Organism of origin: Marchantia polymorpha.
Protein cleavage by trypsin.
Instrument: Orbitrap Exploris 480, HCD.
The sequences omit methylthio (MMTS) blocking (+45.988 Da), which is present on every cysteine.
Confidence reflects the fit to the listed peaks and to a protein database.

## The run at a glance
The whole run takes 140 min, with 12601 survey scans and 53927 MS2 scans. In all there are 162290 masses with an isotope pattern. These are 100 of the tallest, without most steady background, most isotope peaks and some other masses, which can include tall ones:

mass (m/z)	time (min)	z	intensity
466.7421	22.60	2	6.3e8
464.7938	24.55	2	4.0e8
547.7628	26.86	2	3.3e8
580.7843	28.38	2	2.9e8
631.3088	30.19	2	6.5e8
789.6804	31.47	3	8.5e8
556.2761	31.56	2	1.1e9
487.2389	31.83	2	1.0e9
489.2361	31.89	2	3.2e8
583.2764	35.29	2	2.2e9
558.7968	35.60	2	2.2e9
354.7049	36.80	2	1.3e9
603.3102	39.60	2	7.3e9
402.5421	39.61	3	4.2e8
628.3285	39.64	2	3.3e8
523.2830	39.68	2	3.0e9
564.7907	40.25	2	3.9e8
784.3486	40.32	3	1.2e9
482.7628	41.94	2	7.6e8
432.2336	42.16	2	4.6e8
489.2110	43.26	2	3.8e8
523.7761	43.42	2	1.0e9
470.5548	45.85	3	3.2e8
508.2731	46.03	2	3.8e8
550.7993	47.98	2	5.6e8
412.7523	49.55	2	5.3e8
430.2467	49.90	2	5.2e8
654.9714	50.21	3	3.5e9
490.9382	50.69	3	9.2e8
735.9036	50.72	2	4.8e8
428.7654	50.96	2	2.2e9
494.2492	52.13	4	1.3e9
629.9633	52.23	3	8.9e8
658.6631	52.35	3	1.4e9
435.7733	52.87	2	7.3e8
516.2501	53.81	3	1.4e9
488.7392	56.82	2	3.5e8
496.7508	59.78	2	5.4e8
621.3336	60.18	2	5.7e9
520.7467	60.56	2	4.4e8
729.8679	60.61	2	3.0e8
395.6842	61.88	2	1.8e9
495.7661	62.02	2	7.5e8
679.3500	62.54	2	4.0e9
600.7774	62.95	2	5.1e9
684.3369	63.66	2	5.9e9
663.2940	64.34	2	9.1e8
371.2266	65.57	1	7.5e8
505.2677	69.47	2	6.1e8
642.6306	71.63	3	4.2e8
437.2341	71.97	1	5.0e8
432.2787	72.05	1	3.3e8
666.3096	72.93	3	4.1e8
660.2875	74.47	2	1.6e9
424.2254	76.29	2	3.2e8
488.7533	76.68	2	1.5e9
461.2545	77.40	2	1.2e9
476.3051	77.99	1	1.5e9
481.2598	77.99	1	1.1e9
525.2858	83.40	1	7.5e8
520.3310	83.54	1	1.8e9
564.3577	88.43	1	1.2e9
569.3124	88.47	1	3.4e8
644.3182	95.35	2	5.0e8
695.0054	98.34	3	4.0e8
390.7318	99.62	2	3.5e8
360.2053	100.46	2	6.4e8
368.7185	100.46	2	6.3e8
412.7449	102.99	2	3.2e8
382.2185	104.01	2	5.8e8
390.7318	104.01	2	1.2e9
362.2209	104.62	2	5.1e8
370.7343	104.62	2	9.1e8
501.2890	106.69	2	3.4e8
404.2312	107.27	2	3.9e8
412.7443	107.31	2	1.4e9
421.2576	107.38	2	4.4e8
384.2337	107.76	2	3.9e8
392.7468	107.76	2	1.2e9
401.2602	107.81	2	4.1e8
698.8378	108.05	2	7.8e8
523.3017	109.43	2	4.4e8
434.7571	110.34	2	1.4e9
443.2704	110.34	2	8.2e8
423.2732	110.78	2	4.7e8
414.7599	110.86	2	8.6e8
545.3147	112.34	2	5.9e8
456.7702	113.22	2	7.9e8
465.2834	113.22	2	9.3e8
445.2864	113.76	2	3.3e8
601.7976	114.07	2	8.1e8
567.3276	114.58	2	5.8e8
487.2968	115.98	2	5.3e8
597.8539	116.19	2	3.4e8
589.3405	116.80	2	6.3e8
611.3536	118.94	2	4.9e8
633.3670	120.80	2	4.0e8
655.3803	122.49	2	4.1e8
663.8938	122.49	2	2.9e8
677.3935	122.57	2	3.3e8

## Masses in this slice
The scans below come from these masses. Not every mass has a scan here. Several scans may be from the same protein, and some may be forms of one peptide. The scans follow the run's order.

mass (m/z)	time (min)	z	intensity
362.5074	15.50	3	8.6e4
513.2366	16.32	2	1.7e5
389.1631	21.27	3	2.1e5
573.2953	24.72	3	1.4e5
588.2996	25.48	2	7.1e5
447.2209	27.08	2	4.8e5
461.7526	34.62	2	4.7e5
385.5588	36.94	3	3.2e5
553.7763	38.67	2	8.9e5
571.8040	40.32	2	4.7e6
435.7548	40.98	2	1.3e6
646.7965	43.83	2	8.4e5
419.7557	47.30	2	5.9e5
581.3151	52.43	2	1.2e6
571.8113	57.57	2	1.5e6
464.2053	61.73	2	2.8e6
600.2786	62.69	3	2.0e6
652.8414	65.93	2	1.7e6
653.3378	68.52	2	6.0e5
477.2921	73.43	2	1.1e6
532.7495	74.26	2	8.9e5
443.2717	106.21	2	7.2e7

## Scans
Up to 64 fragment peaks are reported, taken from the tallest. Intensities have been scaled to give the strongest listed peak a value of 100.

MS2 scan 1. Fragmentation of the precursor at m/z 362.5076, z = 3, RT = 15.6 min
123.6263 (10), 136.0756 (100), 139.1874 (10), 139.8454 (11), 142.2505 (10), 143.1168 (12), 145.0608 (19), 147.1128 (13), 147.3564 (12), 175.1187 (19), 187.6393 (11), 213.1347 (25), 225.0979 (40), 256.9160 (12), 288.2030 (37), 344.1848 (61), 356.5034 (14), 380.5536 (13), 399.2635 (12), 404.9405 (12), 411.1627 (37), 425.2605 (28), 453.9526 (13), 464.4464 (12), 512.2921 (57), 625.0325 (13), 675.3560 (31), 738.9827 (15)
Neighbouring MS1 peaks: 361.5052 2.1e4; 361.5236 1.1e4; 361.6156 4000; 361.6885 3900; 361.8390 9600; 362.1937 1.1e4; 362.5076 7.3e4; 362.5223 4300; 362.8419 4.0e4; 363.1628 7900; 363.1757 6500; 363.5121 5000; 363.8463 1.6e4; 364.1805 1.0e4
Assignment: HSGEYSHLR
Certainty: 99%
Alternatives: none found
Fragment ions: 175.1187 y1, 288.2030 y2, 425.2605 y3, 213.1347 y3^2, 512.2921 y4, 675.3560 y5, 225.0979 b2, 411.1627 b4, 356.5034 precursor-H2O^3, 145.0608 int SG, 136.0756 immonium Y

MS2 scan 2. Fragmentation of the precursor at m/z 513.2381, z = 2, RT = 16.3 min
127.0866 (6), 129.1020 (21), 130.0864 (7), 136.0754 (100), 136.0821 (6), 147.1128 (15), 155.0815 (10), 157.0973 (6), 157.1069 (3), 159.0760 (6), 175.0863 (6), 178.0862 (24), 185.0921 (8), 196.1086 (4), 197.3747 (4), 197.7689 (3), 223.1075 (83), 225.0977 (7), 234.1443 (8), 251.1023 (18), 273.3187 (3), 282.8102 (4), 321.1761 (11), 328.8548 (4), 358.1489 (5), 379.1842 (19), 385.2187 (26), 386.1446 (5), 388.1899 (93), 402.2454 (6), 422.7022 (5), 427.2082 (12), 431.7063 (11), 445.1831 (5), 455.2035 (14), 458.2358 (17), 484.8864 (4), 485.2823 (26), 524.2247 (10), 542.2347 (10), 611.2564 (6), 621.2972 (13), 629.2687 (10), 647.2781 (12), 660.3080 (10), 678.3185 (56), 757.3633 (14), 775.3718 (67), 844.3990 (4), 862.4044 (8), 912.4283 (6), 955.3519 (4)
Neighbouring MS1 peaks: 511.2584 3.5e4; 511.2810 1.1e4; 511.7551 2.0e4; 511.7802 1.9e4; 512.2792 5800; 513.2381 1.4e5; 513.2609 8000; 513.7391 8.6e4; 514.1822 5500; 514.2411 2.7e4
Assignment: YSPGYHSSK
Certainty: 99%
Alternatives: none found
Fragment ions: 147.1128 y1, 234.1443 y2, 321.1761 y3, 458.2358 y4, 621.2972 y5, 678.3185 y6, 775.3718 y7, 388.1899 y7^2, 862.4044 y8, 431.7063 y8^2, 251.1023 b2, 129.1020 y1-H2O, 130.0864 y1-NH3, 660.3080 y6-H2O, 757.3633 y7-H2O, 379.1842 y7-H2O^2, 844.3990 y8-H2O, 422.7022 y8-H2O^2, 223.1075 a2, 127.0866 int PG-CO, 155.0815 int PG, 157.0973 int SP-CO, 185.0921 int SP, 225.0977 int HS, 358.1489 int GYH, 445.1831 int GYHS, 455.2035 int PGYH, 542.2347 int PGYHS, 629.2687 int PGYHSS, 136.0754 immonium Y

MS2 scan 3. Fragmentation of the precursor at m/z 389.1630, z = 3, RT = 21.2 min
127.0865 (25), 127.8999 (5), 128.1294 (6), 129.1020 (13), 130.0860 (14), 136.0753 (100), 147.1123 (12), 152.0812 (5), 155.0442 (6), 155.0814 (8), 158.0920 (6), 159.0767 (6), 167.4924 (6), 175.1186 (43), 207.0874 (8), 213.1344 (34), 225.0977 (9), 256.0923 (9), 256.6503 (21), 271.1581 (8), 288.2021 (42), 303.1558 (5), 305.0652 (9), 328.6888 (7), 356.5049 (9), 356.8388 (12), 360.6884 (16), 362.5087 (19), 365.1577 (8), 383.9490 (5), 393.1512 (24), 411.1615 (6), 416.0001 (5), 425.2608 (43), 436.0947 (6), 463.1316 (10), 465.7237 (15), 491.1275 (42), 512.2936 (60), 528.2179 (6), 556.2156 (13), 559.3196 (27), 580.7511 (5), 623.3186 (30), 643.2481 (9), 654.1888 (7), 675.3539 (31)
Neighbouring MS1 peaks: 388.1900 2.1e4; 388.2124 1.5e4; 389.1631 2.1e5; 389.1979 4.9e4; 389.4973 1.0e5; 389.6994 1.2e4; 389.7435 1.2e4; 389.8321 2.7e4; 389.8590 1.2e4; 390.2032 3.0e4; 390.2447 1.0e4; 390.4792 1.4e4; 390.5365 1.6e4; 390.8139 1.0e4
Against scan 1, this peptide measures about 79.97 Da heavier. The peaks in common include scan 1's y1, y2, y3, y3^2, y4 and y5. Shifted by that mass: that scan's b2 to 305.0652, b4 to 491.1275.
Assignment: HS[+79.9663]GEYSHLR
Certainty: 98%
Alternatives: none found
Fragment ions: 175.1186 y1, 288.2021 y2, 425.2608 y3, 213.1344 y3^2, 512.2936 y4, 256.6503 y4^2, 675.3539 y5, 305.0652 b2, 491.1275 b4, 654.1888 b5, 158.0920 y1-NH3, 465.7237 y8-H3PO4^2, 207.0874 b2-H3PO4, 393.1512 b4-H3PO4, 556.2156 b5-H3PO4, 643.2481 b6-H3PO4, 463.1316 a4, 356.5049 precursor-H3PO4^3, 225.0977 int SH, 136.0753 immonium Y, 356.8388 precursor-H3PO4^3 13C

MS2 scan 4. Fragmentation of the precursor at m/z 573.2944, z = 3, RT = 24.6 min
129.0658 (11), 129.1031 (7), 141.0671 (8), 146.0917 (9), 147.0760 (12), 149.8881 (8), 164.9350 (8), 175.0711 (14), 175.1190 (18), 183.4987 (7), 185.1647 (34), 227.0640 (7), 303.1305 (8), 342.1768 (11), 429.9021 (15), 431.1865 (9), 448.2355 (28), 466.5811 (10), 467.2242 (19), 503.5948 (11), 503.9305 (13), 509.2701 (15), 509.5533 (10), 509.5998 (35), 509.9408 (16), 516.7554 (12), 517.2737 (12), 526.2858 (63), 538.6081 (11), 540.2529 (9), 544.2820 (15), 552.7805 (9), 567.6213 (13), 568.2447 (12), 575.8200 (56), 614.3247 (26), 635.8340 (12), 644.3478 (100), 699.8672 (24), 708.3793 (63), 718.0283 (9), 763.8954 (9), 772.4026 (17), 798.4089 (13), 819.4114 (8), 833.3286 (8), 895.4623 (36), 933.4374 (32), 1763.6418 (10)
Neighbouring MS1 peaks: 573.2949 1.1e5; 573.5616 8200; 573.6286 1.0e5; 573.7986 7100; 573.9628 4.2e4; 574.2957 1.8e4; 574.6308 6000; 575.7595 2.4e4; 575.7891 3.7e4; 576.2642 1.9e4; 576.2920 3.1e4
Assignment: SSQQHVRPPSPSAPSR
Certainty: 99%
Alternatives: none found
Fragment ions: 175.1190 y1, 517.2737 y5, 614.3247 y6, 798.4089 y8, 895.4623 y9, 448.2355 y9^2, 526.2858 y10^2, 575.8200 y11^2, 644.3478 y12^2, 708.3793 y13^2, 772.4026 y14^2, 544.2820 y15^3, 175.0711 b2, 303.1305 b3, 431.1865 b4, 568.2447 b5, 509.2701 b9^2, 552.7805 b10^2, 342.1768 y3-NH3, 635.8340 y12-NH3^2, 699.8672 y13-NH3^2, 763.8954 y14-NH3^2, 147.0760 a2, 540.2529 a5, 567.6213 precursor-NH3^3

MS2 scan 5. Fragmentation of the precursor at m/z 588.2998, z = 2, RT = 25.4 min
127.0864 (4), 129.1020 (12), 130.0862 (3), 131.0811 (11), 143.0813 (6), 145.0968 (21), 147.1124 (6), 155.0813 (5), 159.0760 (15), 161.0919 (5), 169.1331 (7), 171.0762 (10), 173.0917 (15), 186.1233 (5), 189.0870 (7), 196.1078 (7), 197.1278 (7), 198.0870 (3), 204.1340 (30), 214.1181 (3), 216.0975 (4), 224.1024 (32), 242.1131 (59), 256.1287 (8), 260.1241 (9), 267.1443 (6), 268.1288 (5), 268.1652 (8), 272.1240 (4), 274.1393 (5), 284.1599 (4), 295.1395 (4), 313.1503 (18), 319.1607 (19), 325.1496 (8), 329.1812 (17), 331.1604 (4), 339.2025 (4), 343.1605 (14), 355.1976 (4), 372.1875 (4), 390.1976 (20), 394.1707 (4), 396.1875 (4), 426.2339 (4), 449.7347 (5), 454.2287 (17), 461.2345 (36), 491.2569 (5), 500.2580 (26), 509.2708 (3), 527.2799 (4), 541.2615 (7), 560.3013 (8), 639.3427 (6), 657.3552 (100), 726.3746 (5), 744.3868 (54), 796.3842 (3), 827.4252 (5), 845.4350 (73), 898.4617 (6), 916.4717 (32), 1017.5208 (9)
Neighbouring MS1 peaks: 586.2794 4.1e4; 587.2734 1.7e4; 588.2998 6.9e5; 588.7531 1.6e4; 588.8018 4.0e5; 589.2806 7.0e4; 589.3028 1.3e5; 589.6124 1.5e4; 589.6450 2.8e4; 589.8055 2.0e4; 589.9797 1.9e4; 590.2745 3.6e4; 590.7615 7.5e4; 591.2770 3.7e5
Assignment: ASTATSPVAADGK
Certainty: 99%
Alternatives: none found
Fragment ions: 147.1124 y1, 204.1340 y2, 319.1607 y3, 390.1976 y4, 461.2345 y5, 560.3013 y6, 657.3552 y7, 329.1812 y7^2, 744.3868 y8, 845.4350 y9, 916.4717 y10, 1017.5208 y11, 159.0760 b2, 260.1241 b3, 331.1604 b4, 129.1020 y1-H2O, 130.0862 y1-NH3, 186.1233 y2-H2O, 372.1875 y4-H2O, 639.3427 y7-H2O, 726.3746 y8-H2O, 827.4252 y9-H2O, 898.4617 y10-H2O, 449.7347 y10-H2O^2, 500.2580 y11-H2O^2, 242.1131 b3-H2O, 313.1503 b4-H2O, 131.0811 a2, 143.0813 int AA, 145.0968 int TA-CO, 155.0813 int TA-H2O, 161.0919 int ST-CO, 169.1331 int PV-CO, 171.0762 int ST-H2O, 173.0917 int TA, 189.0870 int ST, 197.1278 int PV, 256.1287 int TAT-H2O, 268.1652 int PVA, 274.1393 int TAT, 284.1599 int SPV, 339.2025 int PVAA, 355.1976 int SPVA, 454.2287 int PVAAD

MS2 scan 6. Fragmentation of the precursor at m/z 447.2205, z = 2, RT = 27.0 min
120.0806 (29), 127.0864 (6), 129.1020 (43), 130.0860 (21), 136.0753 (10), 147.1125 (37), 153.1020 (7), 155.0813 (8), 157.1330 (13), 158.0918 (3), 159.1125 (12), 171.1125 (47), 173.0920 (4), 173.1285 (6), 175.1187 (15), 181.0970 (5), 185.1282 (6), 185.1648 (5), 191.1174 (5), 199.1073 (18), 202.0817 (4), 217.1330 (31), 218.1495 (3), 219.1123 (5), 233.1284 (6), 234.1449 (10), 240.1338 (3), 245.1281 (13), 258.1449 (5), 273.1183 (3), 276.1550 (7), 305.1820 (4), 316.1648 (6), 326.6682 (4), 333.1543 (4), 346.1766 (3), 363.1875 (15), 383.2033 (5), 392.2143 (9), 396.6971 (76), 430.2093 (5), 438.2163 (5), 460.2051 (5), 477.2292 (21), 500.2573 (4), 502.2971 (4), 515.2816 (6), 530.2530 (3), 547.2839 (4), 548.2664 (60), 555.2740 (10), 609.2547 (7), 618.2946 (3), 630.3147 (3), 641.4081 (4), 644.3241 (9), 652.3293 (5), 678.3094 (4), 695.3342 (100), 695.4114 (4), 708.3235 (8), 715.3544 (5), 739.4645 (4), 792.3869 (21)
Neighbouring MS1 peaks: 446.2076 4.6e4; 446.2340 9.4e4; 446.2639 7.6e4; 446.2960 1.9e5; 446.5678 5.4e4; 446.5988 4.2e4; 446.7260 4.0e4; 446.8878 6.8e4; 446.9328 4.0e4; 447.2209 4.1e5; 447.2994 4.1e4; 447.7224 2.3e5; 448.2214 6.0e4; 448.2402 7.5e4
Assignment: TPFANSEK
Certainty: 99%
Alternatives: none found
Fragment ions: 147.1125 y1, 276.1550 y2, 363.1875 y3, 477.2292 y4, 548.2664 y5, 695.3342 y6, 792.3869 y7, 396.6971 y7^2, 199.1073 b2, 346.1766 b3, 129.1020 y1-H2O, 130.0860 y1-NH3, 258.1449 y2-H2O, 460.2051 y4-NH3, 530.2530 y5-H2O, 678.3094 y6-NH3, 181.0970 b2-H2O, 171.1125 a2, 438.2163 precursor-H2O^2, 191.1174 int FA-CO, 202.0817 int NS, 217.1330 int PF-CO, 219.1123 int FA, 245.1281 int PF, 273.1183 int ANS, 316.1648 int PFA, 333.1543 int FAN, 430.2093 int PFAN, 120.0806 immonium F

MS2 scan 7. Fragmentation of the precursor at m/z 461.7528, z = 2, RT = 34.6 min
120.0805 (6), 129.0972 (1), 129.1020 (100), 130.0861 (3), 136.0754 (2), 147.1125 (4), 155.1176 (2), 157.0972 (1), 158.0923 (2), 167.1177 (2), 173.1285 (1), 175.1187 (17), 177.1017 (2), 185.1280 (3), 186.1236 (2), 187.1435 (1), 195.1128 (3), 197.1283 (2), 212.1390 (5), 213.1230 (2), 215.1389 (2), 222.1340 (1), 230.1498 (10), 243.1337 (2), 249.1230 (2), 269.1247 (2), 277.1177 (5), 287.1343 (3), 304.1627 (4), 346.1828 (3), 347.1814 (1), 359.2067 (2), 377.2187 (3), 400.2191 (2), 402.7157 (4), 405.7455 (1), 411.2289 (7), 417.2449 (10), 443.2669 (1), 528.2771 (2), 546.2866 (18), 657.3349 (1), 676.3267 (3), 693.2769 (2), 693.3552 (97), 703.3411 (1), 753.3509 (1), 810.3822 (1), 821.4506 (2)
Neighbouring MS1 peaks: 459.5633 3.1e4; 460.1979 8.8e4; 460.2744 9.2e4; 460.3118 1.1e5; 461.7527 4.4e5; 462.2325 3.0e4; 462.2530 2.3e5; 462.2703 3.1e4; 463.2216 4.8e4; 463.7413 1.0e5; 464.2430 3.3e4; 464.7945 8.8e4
Assignment: TKFEIER
Certainty: 99%
Alternatives: none found
Fragment ions: 175.1187 y1, 304.1627 y2, 417.2449 y3, 546.2866 y4, 693.3552 y5, 347.1814 y5^2, 821.4506 y6, 411.2289 y6^2, 230.1498 b2, 377.2187 b3, 158.0923 y1-NH3, 287.1343 y2-NH3, 400.2191 y3-NH3, 528.2771 y4-H2O, 676.3267 y5-NH3, 402.7157 y6-NH3^2, 212.1390 b2-H2O, 213.1230 b2-NH3, 359.2067 b3-H2O, 215.1389 int EI-CO, 243.1337 int EI, 249.1230 int FE-CO, 277.1177 int FE, 120.0805 immonium F

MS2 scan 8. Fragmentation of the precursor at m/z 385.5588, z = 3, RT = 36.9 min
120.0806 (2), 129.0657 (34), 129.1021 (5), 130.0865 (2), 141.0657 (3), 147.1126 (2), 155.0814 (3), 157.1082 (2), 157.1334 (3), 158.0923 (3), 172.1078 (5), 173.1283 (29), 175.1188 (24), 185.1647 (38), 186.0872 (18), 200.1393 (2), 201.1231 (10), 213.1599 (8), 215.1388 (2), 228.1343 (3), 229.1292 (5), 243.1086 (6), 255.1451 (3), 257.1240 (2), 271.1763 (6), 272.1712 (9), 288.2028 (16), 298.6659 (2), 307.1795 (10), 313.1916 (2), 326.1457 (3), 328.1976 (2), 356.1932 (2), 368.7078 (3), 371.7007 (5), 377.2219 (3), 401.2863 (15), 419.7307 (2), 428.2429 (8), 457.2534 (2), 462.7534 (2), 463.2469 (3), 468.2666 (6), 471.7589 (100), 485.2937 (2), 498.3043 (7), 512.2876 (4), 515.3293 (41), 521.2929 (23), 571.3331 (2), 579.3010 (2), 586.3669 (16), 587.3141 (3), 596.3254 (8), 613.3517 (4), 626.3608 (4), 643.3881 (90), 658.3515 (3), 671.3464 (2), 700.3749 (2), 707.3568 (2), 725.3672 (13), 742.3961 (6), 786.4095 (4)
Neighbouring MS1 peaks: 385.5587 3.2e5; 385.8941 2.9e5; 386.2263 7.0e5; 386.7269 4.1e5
Assignment: LVSLEQGRPR
Certainty: 99%
Alternatives: none found
Fragment ions: 175.1188 y1, 272.1712 y2, 485.2937 y4, 613.3517 y5, 307.1795 y5^2, 742.3961 y6, 371.7007 y6^2, 428.2429 y7^2, 471.7589 y8^2, 521.2929 y9^2, 213.1599 b2, 157.1082 y1-H2O, 158.0923 y1-NH3, 255.1451 y2-NH3, 468.2666 y4-NH3, 596.3254 y5-NH3, 298.6659 y5-NH3^2, 725.3672 y6-NH3, 419.7307 y7-NH3^2, 462.7534 y8-H2O^2, 463.2469 y8-NH3^2, 512.2876 y9-H2O^2, 185.1647 a2, 173.1283 int SL-CO, 186.0872 int QG, 201.1231 int SL

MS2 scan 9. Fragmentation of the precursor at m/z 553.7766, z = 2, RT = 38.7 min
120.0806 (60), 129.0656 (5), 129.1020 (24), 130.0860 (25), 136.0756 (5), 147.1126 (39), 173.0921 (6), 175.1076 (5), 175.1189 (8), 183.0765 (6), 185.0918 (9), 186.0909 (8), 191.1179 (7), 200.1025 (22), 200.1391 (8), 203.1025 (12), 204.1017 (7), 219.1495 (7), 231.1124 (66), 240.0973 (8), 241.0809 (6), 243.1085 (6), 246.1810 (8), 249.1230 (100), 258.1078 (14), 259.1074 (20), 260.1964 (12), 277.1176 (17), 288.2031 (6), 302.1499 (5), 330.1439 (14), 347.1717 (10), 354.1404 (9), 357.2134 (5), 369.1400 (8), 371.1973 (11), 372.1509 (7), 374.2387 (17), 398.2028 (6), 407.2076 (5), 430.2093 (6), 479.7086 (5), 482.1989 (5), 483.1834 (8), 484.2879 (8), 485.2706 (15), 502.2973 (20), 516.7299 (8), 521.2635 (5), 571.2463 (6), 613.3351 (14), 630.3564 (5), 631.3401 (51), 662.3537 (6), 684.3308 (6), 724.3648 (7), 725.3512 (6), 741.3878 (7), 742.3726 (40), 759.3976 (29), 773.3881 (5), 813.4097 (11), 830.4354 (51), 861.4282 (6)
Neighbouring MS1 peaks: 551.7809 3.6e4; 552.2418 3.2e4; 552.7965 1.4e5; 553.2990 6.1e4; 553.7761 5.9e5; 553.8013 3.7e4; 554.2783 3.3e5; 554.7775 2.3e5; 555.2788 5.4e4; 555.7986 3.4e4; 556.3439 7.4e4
Assignment: EFAQEQNIK
Certainty: 99%
Alternatives: none found
Fragment ions: 147.1126 y1, 260.1964 y2, 374.2387 y3, 502.2973 y4, 631.3401 y5, 759.3976 y6, 830.4354 y7, 277.1176 b2, 129.1020 y1-H2O, 130.0860 y1-NH3, 357.2134 y3-NH3, 484.2879 y4-H2O, 485.2706 y4-NH3, 613.3351 y5-H2O, 741.3878 y6-H2O, 742.3726 y6-NH3, 371.1973 y6-H2O^2, 813.4097 y7-NH3, 407.2076 y7-NH3^2, 259.1074 b2-H2O, 330.1439 b3-H2O, 249.1230 a2, 200.1025 int AQ, 240.0973 int QE-H2O, 243.1085 int QN, 258.1078 int QE, 347.1717 int FAQ, 354.1404 int EQN-H2O, 372.1509 int EQN, 120.0806 immonium F

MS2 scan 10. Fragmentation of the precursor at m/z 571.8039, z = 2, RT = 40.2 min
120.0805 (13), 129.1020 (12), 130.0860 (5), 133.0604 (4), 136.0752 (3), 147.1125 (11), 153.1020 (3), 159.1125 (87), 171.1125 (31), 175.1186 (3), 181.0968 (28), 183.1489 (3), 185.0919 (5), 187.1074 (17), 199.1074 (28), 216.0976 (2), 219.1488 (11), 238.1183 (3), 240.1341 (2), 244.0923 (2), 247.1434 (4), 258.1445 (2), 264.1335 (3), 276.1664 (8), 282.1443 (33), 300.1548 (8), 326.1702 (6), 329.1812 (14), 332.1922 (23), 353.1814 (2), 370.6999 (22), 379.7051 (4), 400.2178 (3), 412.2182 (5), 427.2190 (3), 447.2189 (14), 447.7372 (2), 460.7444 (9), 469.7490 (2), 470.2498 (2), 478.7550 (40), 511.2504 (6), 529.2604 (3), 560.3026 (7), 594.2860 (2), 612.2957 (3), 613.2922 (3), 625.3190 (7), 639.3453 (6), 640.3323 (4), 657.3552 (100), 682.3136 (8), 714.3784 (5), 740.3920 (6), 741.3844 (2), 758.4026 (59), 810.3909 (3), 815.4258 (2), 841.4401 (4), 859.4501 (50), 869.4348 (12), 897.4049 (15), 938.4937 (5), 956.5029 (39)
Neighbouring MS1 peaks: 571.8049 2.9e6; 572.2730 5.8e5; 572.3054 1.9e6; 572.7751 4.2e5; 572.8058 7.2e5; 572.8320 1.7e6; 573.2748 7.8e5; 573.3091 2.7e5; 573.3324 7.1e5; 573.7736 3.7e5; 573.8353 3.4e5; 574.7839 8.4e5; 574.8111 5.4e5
Assignment: SVPTTPIDGQK
Certainty: 99%
Alternatives: none found
Fragment ions: 147.1125 y1, 332.1922 y3, 447.2189 y4, 560.3026 y5, 657.3552 y6, 329.1812 y6^2, 758.4026 y7, 379.7051 y7^2, 859.4501 y8, 956.5029 y9, 478.7550 y9^2, 187.1074 b2, 129.1020 y1-H2O, 130.0860 y1-NH3, 258.1445 y2-NH3, 639.3453 y6-H2O, 640.3323 y6-NH3, 740.3920 y7-H2O, 370.6999 y7-H2O^2, 841.4401 y8-H2O, 938.4937 y9-H2O, 469.7490 y9-H2O^2, 159.1125 a2, 171.1125 int PT-CO, 181.0968 int PT-H2O, 199.1074 int PT, 282.1443 int PTT-H2O, 300.1548 int PTT, 326.1702 int PID, 427.2190 int TPID, 511.2504 int PIDGQ, 625.3190 int PTTPID, 470.2498 y9-H2O^2 13C

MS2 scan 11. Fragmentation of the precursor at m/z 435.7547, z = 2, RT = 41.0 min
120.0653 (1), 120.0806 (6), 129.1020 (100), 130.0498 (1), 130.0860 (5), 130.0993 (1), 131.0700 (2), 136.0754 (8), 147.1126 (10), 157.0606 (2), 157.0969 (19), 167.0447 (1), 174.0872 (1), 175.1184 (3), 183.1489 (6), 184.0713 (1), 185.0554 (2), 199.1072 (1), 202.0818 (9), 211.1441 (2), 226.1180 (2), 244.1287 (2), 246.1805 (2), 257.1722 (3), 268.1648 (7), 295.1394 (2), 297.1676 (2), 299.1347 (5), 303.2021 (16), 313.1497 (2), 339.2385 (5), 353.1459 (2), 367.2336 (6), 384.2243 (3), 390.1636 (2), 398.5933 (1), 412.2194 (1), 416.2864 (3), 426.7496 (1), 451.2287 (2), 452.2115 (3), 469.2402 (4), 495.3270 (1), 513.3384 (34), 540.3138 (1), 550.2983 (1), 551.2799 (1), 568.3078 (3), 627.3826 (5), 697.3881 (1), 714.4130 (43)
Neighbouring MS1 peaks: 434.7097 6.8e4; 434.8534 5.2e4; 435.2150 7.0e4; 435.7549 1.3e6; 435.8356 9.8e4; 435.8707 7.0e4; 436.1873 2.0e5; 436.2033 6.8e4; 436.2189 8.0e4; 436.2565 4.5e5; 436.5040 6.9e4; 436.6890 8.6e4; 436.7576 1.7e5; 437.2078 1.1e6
Assignment: GVSNPIGVK
Certainty: 99%
Alternatives: none found
Fragment ions: 147.1126 y1, 246.1805 y2, 303.2021 y3, 416.2864 y4, 513.3384 y5, 257.1722 y5^2, 627.3826 y6, 714.4130 y7, 157.0969 b2, 244.1287 b3, 568.3078 b6, 130.0860 y1-NH3, 697.3881 y7-NH3, 226.1180 b3-H2O, 550.2983 b6-H2O, 551.2799 b6-NH3, 129.1020 a2, 540.3138 a6, 426.7496 precursor-H2O^2, 174.0872 int SN-CO, 183.1489 int PI-CO, 184.0713 int SN-H2O, 202.0818 int SN, 211.1441 int PI, 268.1648 int PIG, 299.1347 int SNP, 367.2336 int PIGV, 412.2194 int SNPI

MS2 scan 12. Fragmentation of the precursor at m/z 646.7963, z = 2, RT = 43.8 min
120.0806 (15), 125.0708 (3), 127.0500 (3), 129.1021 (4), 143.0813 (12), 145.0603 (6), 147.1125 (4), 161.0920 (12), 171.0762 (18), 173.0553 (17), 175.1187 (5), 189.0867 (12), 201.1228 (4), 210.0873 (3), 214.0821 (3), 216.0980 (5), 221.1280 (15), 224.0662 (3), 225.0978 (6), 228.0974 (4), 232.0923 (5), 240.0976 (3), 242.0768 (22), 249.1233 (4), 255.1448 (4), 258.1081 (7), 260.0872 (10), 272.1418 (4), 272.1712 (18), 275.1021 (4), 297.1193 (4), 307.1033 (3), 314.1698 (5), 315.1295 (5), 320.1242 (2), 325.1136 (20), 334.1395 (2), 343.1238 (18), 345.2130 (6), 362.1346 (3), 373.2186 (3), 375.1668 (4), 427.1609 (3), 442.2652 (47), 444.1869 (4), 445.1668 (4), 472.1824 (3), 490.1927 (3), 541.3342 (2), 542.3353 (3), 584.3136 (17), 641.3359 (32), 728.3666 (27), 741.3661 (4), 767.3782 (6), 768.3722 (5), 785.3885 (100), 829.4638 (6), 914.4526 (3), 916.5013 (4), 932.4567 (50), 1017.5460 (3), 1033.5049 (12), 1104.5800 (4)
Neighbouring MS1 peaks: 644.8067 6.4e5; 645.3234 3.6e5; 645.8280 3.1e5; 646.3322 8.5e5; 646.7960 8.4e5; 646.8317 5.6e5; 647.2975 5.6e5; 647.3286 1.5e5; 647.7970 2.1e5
Assignment: DGSTFGSGPNTPR
Certainty: 99%
Alternatives: none found
Fragment ions: 175.1187 y1, 272.1712 y2, 373.2186 y3, 584.3136 y5, 641.3359 y6, 728.3666 y7, 785.3885 y8, 932.4567 y9, 1033.5049 y10, 173.0553 b2, 260.0872 b3, 255.1448 y2-NH3, 767.3782 y8-H2O, 914.4526 y9-H2O, 242.0768 b3-H2O, 343.1238 b4-H2O, 490.1927 b5-H2O, 145.0603 a2, 232.0923 a3, 161.0920 int ST-CO, 171.0762 int ST-H2O, 189.0867 int ST, 216.0980 int NT, 221.1280 int TF-CO, 249.1233 int TF, 120.0806 immonium F

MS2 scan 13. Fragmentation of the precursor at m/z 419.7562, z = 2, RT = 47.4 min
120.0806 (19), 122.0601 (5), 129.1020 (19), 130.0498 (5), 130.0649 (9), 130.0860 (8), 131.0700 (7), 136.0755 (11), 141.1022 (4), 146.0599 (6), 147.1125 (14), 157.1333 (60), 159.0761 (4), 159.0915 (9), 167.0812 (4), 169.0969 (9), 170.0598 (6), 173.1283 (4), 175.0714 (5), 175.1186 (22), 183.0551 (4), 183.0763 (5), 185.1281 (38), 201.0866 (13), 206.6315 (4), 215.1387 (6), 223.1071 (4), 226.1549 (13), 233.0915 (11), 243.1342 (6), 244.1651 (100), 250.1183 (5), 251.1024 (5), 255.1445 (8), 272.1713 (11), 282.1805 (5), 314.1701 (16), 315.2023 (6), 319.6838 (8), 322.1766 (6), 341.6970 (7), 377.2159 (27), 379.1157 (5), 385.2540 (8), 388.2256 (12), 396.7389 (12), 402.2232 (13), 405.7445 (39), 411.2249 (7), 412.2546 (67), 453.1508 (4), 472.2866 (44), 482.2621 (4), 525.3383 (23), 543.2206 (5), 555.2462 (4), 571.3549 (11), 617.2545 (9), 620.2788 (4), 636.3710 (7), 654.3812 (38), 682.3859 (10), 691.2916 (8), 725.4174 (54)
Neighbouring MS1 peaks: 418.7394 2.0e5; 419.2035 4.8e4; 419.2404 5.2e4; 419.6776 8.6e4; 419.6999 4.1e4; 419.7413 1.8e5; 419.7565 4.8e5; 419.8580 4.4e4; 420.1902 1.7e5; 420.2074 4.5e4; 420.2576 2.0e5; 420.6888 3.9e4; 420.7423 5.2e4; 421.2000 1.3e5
Assignment: LAELPAPK
Certainty: 99%
Alternatives: none found
Fragment ions: 147.1125 y1, 244.1651 y2, 315.2023 y3, 412.2546 y4, 206.6315 y4^2, 525.3383 y5, 654.3812 y6, 725.4174 y7, 185.1281 b2, 314.1701 b3, 129.1020 y1-H2O, 130.0860 y1-NH3, 226.1549 y2-H2O, 636.3710 y6-H2O, 157.1333 a2, 141.1022 int PA-CO, 169.0969 int PA, 183.0763 int AE-H2O, 201.0866 int AE, 215.1387 int EL-CO, 243.1342 int EL, 282.1805 int LPA, 411.2249 int AELP

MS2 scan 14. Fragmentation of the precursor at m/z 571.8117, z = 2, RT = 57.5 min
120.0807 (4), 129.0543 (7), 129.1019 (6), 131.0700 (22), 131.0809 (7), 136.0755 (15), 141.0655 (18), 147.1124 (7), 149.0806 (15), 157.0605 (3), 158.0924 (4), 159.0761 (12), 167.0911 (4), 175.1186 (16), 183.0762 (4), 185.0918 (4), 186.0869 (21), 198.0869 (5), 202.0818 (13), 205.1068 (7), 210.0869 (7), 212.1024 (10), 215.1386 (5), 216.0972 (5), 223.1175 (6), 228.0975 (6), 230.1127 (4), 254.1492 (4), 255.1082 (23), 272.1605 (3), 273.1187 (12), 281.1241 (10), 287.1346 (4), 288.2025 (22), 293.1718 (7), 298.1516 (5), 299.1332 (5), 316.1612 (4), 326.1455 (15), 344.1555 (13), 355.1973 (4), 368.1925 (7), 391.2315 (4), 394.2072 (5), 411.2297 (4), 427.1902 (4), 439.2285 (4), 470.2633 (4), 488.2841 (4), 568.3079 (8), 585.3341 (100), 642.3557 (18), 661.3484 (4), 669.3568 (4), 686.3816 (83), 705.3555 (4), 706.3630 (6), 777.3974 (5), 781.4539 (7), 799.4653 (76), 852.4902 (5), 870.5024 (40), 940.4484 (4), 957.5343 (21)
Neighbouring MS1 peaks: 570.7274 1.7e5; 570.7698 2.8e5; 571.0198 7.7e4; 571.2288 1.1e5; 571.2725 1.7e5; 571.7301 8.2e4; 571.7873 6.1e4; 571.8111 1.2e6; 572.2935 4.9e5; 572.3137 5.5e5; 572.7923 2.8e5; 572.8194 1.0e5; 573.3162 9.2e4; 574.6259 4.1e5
Assignment: GGASALTPAELR
Certainty: 99%
Alternatives: none found
Fragment ions: 175.1186 y1, 288.2025 y2, 488.2841 y4, 585.3341 y5, 686.3816 y6, 799.4653 y7, 870.5024 y8, 957.5343 y9, 186.0869 b3, 273.1187 b4, 344.1555 b5, 568.3079 y5-NH3, 669.3568 y6-NH3, 781.4539 y7-H2O, 391.2315 y7-H2O^2, 852.4902 y8-H2O, 255.1082 b4-H2O, 326.1455 b5-H2O, 439.2285 b6-H2O, 158.0924 a3, 316.1612 a5, 131.0809 int AS-CO, 141.0655 int AS-H2O, 159.0761 int AS, 198.0869 int GAS-H2O, 212.1024 int ASA-H2O, 215.1386 int LT, 216.0972 int GAS, 230.1127 int ASA, 254.1492 int SAL-H2O, 272.1605 int SAL, 287.1346 int GASA

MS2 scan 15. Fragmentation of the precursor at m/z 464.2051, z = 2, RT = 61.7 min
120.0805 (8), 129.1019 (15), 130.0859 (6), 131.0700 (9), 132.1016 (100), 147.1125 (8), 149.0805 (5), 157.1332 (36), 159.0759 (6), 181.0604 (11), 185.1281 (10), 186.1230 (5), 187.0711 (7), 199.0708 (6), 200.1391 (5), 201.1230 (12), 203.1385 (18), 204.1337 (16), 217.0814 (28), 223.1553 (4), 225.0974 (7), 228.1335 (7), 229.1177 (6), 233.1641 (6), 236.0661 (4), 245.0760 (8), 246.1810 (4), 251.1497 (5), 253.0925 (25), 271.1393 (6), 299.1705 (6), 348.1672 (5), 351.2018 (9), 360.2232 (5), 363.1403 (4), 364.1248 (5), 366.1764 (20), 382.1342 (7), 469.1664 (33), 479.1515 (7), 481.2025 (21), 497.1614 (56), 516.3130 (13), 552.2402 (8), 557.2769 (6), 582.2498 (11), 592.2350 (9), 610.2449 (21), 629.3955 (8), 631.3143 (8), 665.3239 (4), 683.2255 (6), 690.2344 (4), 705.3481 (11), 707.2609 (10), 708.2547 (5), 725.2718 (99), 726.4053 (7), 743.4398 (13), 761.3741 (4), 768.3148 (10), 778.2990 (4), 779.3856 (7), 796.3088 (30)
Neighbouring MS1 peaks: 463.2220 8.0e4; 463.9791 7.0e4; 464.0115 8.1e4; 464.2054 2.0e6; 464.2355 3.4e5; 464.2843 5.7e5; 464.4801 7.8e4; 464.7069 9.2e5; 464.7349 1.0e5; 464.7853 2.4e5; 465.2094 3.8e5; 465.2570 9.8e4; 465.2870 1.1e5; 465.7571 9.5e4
Assignment: no peptide assigned
Seems to contain ions of: ALNLGVNVK (2+), giving 147.1125 y1, 185.1281 b2, 246.1810 y2, 299.1705 b3, 360.2232 y3, 516.3130 y5, 629.3955 y6, 743.4398 y7

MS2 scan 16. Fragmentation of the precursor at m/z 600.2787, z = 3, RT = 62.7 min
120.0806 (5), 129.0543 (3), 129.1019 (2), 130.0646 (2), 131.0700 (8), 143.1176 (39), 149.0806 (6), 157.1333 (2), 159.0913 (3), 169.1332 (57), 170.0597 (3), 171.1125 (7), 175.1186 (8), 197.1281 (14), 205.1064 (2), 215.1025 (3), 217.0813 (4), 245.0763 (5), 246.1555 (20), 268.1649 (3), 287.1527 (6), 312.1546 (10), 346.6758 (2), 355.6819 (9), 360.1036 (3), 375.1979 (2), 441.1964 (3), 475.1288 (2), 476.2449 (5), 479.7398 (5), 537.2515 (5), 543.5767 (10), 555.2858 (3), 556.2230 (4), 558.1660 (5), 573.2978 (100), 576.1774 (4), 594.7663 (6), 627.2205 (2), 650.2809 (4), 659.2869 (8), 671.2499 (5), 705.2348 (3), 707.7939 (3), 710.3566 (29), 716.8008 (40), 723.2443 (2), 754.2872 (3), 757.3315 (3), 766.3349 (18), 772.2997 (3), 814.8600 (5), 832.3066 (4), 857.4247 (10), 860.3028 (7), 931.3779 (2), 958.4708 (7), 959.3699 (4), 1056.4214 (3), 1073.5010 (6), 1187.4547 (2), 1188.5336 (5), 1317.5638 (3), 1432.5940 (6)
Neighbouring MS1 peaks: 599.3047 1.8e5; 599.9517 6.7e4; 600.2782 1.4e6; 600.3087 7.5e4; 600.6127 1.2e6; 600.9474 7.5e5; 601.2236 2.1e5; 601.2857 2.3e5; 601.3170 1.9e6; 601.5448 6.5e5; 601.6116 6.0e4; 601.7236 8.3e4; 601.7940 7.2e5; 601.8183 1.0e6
Assignment: GLPVDEDDTFHPTEAR
Certainty: 99%
Alternatives: none found
Fragment ions: 175.1186 y1, 246.1555 y2, 375.1979 y3, 476.2449 y4, 573.2978 y5, 287.1527 y5^2, 710.3566 y6, 355.6819 y6^2, 857.4247 y7, 958.4708 y8, 479.7398 y8^2, 1073.5010 y9, 537.2515 y9^2, 1188.5336 y10, 594.7663 y10^2, 1317.5638 y11, 659.2869 y11^2, 1432.5940 y12, 716.8008 y12^2, 766.3349 y13^2, 814.8600 y14^2, 543.5767 y14^3, 171.1125 b2, 268.1649 b3, 555.2858 y5-H2O, 346.6758 y6-H2O^2, 650.2809 y11-H2O^2, 707.7939 y12-H2O^2, 757.3315 y13-H2O^2, 143.1176 a2, 169.1332 int PV-CO, 197.1281 int PV, 215.1025 int VD, 217.0813 int DT, 245.0763 int DE, 312.1546 int PVD, 360.1036 int DED, 441.1964 int PVDE, 475.1288 int DEDD, 556.2230 int PVDED, 671.2499 int PVDEDD, 120.0806 immonium F

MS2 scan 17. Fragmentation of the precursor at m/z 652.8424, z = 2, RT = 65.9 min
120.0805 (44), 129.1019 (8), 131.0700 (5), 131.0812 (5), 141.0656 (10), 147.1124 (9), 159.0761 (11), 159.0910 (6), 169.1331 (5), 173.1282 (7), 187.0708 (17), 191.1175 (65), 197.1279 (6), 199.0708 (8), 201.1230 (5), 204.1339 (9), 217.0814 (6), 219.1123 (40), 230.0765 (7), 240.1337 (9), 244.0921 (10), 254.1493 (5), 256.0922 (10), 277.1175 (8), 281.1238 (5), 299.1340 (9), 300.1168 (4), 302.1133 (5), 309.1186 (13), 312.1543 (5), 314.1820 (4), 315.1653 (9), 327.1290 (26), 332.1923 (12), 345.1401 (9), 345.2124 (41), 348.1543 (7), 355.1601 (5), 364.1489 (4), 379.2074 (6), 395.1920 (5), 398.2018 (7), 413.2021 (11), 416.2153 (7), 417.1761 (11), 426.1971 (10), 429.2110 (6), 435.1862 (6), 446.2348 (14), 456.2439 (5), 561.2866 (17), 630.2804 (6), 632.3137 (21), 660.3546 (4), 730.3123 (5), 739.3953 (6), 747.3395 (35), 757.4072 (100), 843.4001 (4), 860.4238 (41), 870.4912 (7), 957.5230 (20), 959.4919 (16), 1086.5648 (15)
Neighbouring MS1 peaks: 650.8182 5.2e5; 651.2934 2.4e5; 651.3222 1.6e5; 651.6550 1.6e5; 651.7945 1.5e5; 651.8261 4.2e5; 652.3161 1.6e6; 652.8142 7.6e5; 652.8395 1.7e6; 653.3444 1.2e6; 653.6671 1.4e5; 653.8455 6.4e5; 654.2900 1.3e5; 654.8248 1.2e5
Assignment: AFESLPVSEPTK
Certainty: 90%
Alternatives: none found
Fragment ions: 147.1124 y1, 345.2124 y3, 561.2866 y5, 660.3546 y6, 757.4072 y7, 379.2074 y7^2, 870.4912 y8, 957.5230 y9, 1086.5648 y10, 219.1123 b2, 348.1543 b3, 435.1862 b4, 129.1019 y1-H2O, 456.2439 y4-H2O, 739.3953 y7-H2O, 417.1761 b4-H2O, 191.1175 a2, 169.1331 int PV-CO, 173.1282 int SL-CO, 197.1279 int PV, 199.0708 int ES-H2O, 201.1230 int SL, 217.0814 int ES, 277.1175 int FE, 364.1489 int FES, 413.2021 int PVSE, 120.0805 immonium F

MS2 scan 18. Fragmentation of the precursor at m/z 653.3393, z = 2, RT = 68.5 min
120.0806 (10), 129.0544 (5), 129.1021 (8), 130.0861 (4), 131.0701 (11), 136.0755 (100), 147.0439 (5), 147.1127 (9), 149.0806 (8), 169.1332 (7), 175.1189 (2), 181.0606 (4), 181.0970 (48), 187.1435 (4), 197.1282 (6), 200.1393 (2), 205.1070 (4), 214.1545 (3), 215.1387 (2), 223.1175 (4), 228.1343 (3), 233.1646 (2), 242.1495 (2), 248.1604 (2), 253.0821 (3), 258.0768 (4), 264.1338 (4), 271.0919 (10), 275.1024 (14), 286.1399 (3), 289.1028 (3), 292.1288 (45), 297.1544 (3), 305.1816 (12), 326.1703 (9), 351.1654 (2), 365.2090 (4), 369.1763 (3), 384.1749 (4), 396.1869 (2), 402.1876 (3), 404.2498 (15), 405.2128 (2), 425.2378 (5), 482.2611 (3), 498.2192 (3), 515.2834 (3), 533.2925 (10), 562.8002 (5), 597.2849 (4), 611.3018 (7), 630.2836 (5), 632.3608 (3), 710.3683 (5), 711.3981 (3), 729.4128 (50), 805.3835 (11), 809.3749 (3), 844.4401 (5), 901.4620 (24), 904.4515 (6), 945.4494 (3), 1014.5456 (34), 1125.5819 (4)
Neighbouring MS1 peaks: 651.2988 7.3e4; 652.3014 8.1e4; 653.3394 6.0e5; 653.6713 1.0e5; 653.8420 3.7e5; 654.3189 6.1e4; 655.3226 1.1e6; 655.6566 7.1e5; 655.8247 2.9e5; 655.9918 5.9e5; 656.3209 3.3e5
Assignment: YQLGDPVEVGTK
Certainty: 99%
Alternatives: none found
Fragment ions: 147.1127 y1, 248.1604 y2, 305.1816 y3, 404.2498 y4, 533.2925 y5, 632.3608 y6, 729.4128 y7, 365.2090 y7^2, 844.4401 y8, 901.4620 y9, 1014.5456 y10, 292.1288 b2, 405.2128 b3, 129.1021 y1-H2O, 130.0861 y1-NH3, 515.2834 y5-H2O, 711.3981 y7-H2O, 1125.5819 y11-NH3, 562.8002 y11-H2O^2, 275.1024 b2-NH3, 264.1338 a2, 169.1332 int PV-CO, 197.1282 int PV, 214.1545 int QL-CO, 242.1495 int QL, 286.1399 int LGD, 326.1703 int PVE, 369.1763 int GDPV, 425.2378 int PVEV, 482.2611 int PVEVG, 136.0755 immonium Y

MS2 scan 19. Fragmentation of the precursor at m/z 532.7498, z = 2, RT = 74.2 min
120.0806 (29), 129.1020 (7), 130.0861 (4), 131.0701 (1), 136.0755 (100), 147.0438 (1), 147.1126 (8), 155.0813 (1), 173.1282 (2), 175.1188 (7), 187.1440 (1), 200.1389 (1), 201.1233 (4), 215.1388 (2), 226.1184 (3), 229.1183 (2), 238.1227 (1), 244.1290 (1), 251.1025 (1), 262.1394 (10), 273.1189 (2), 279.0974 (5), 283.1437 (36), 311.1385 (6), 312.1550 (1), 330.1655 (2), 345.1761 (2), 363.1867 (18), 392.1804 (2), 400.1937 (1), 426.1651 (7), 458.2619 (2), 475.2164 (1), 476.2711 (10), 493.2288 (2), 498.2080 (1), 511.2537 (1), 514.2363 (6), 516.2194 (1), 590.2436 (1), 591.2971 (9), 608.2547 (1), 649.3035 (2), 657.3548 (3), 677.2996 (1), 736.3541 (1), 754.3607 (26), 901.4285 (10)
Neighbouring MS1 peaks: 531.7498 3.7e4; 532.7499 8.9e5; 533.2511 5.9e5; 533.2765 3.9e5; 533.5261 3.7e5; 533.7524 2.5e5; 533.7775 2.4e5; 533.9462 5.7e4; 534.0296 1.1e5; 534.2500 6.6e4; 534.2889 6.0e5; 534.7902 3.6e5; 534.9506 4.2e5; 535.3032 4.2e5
Assignment: YFYDITDK
Certainty: 99%
Alternatives: none found
Fragment ions: 147.1126 y1, 262.1394 y2, 363.1867 y3, 476.2711 y4, 591.2971 y5, 754.3607 y6, 901.4285 y7, 311.1385 b2, 129.1020 y1-H2O, 130.0861 y1-NH3, 244.1290 y2-H2O, 345.1761 y3-H2O, 458.2619 y4-H2O, 736.3541 y6-H2O, 283.1437 a2, 187.1440 int IT-CO, 201.1233 int DI-CO, 215.1388 int IT, 229.1183 int DI, 251.1025 int YD-CO, 279.0974 int YD, 312.1550 int DIT-H2O, 330.1655 int DIT, 392.1804 int YDI, 426.1651 int FYD, 493.2288 int YDIT, 120.0806 immonium F, 136.0755 immonium Y
Probably mixed in: RDQNYPGAIAIHHPNVAEK (4+), giving 400.1937 b3, 514.2363 b4, 657.3548 y6, 677.2996 b5

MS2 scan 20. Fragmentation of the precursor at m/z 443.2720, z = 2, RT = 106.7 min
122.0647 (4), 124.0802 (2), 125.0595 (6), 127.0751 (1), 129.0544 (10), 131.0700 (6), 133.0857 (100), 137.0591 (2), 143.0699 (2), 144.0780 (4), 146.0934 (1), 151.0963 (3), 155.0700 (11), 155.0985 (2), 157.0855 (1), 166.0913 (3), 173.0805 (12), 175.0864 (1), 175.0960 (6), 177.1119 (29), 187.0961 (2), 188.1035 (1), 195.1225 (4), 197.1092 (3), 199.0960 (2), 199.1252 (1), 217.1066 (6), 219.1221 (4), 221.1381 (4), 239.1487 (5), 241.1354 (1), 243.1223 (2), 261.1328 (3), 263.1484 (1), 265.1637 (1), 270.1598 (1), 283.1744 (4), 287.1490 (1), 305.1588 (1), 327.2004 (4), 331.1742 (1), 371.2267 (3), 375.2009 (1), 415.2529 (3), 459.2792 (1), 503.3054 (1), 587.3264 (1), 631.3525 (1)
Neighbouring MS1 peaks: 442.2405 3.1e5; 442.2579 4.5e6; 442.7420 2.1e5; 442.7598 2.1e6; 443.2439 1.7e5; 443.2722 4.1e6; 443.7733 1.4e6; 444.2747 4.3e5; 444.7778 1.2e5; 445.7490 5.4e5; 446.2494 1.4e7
Assignment: unassigned

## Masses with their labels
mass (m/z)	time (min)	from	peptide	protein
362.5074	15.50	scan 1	HSGEYSHLR	BAR domain-containing protein (A0A176W0Q8)
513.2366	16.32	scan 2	YSPGYHSSK	BAR domain-containing protein (A0A176W0Q8)
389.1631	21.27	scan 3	HS[+79.9663]GEYSHLR	BAR domain-containing protein (A0A176W0Q8)
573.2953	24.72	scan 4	SSQQHVRPPSPSAPSR	BAR domain-containing protein (A0A176W0Q8)
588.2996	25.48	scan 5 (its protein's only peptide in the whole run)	ASTATSPVAADGK	Exocyst subunit Exo70 family protein (A0AAF6BK44) (rests on one peptide)
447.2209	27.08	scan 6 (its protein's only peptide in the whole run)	TPFANSEK	Glycosyltransferase 2-like domain-containing protein (A0A176VR72) (rests on one peptide)
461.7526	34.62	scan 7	TKFEIER	ATP-dependent RNA helicase (A0A176WML7)
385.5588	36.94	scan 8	LVSLEQGRPR	BAR domain-containing protein (A0A176W0Q8)
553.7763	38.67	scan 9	EFAQEQNIK	Aconitase/3-isopropylmalate dehydratase large subunit alpha/beta/alpha domain-containing protein (A0A176VF13)
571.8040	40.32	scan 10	SVPTTPIDGQK	PGM1
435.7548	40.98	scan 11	GVSNPIGVK	Phospho-2-dehydro-3-deoxyheptonate aldolase (A0A176WRX1)
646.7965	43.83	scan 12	DGSTFGSGPNTPR	BAR domain-containing protein (A0A176W0Q8)
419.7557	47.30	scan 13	LAELPAPK	Uncharacterized protein (A0A176WGM4)
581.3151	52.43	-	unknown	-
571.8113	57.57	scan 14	GGASALTPAELR	S1 motif domain-containing protein (A0AAF6APH8)
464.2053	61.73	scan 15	unknown	-
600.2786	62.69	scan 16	GLPVDEDDTFHPTEAR	BAR domain-containing protein (A0A176W0Q8)
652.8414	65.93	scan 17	AFESLPVSEPTK	ATP-dependent RNA helicase (A0A176WML7)
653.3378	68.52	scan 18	YQLGDPVEVGTK	S1 motif domain-containing protein (A0AAF6APH8)
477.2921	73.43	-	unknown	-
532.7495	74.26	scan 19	YFYDITDK	Aconitase/3-isopropylmalate dehydratase large subunit alpha/beta/alpha domain-containing protein (A0A176VF13)
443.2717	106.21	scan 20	probably an ethoxylated polymer, in a series with steps of C2H4O	-

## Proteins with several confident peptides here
- Scans 1, 2, 3, 4, 8, 12 and 16: 6 peptides of BAR domain-containing protein (AXG93_4368s2360, A0A176W0Q8). These scans cover residues 223-232, 365-373, 384-396, 420-428, 436-451 and 838-853 of its 909 residues.
- Scans 7 and 17: 2 peptides of ATP-dependent RNA helicase (AXG93_4875s1170, A0A176WML7). These scans cover residues 113-119 and 135-146 of its 630 residues.
- Scans 9 and 19: 2 peptides of Aconitase/3-isopropylmalate dehydratase large subunit alpha/beta/alpha domain-containing protein (AXG93_1783s1150, A0A176VF13). These scans cover residues 155-171 of its 512 residues.
- Scans 14 and 18: 2 peptides of S1 motif domain-containing protein (Mp_1g12810, A0AAF6APH8). These scans cover residues 63-74 and 958-969 of its 1985 residues.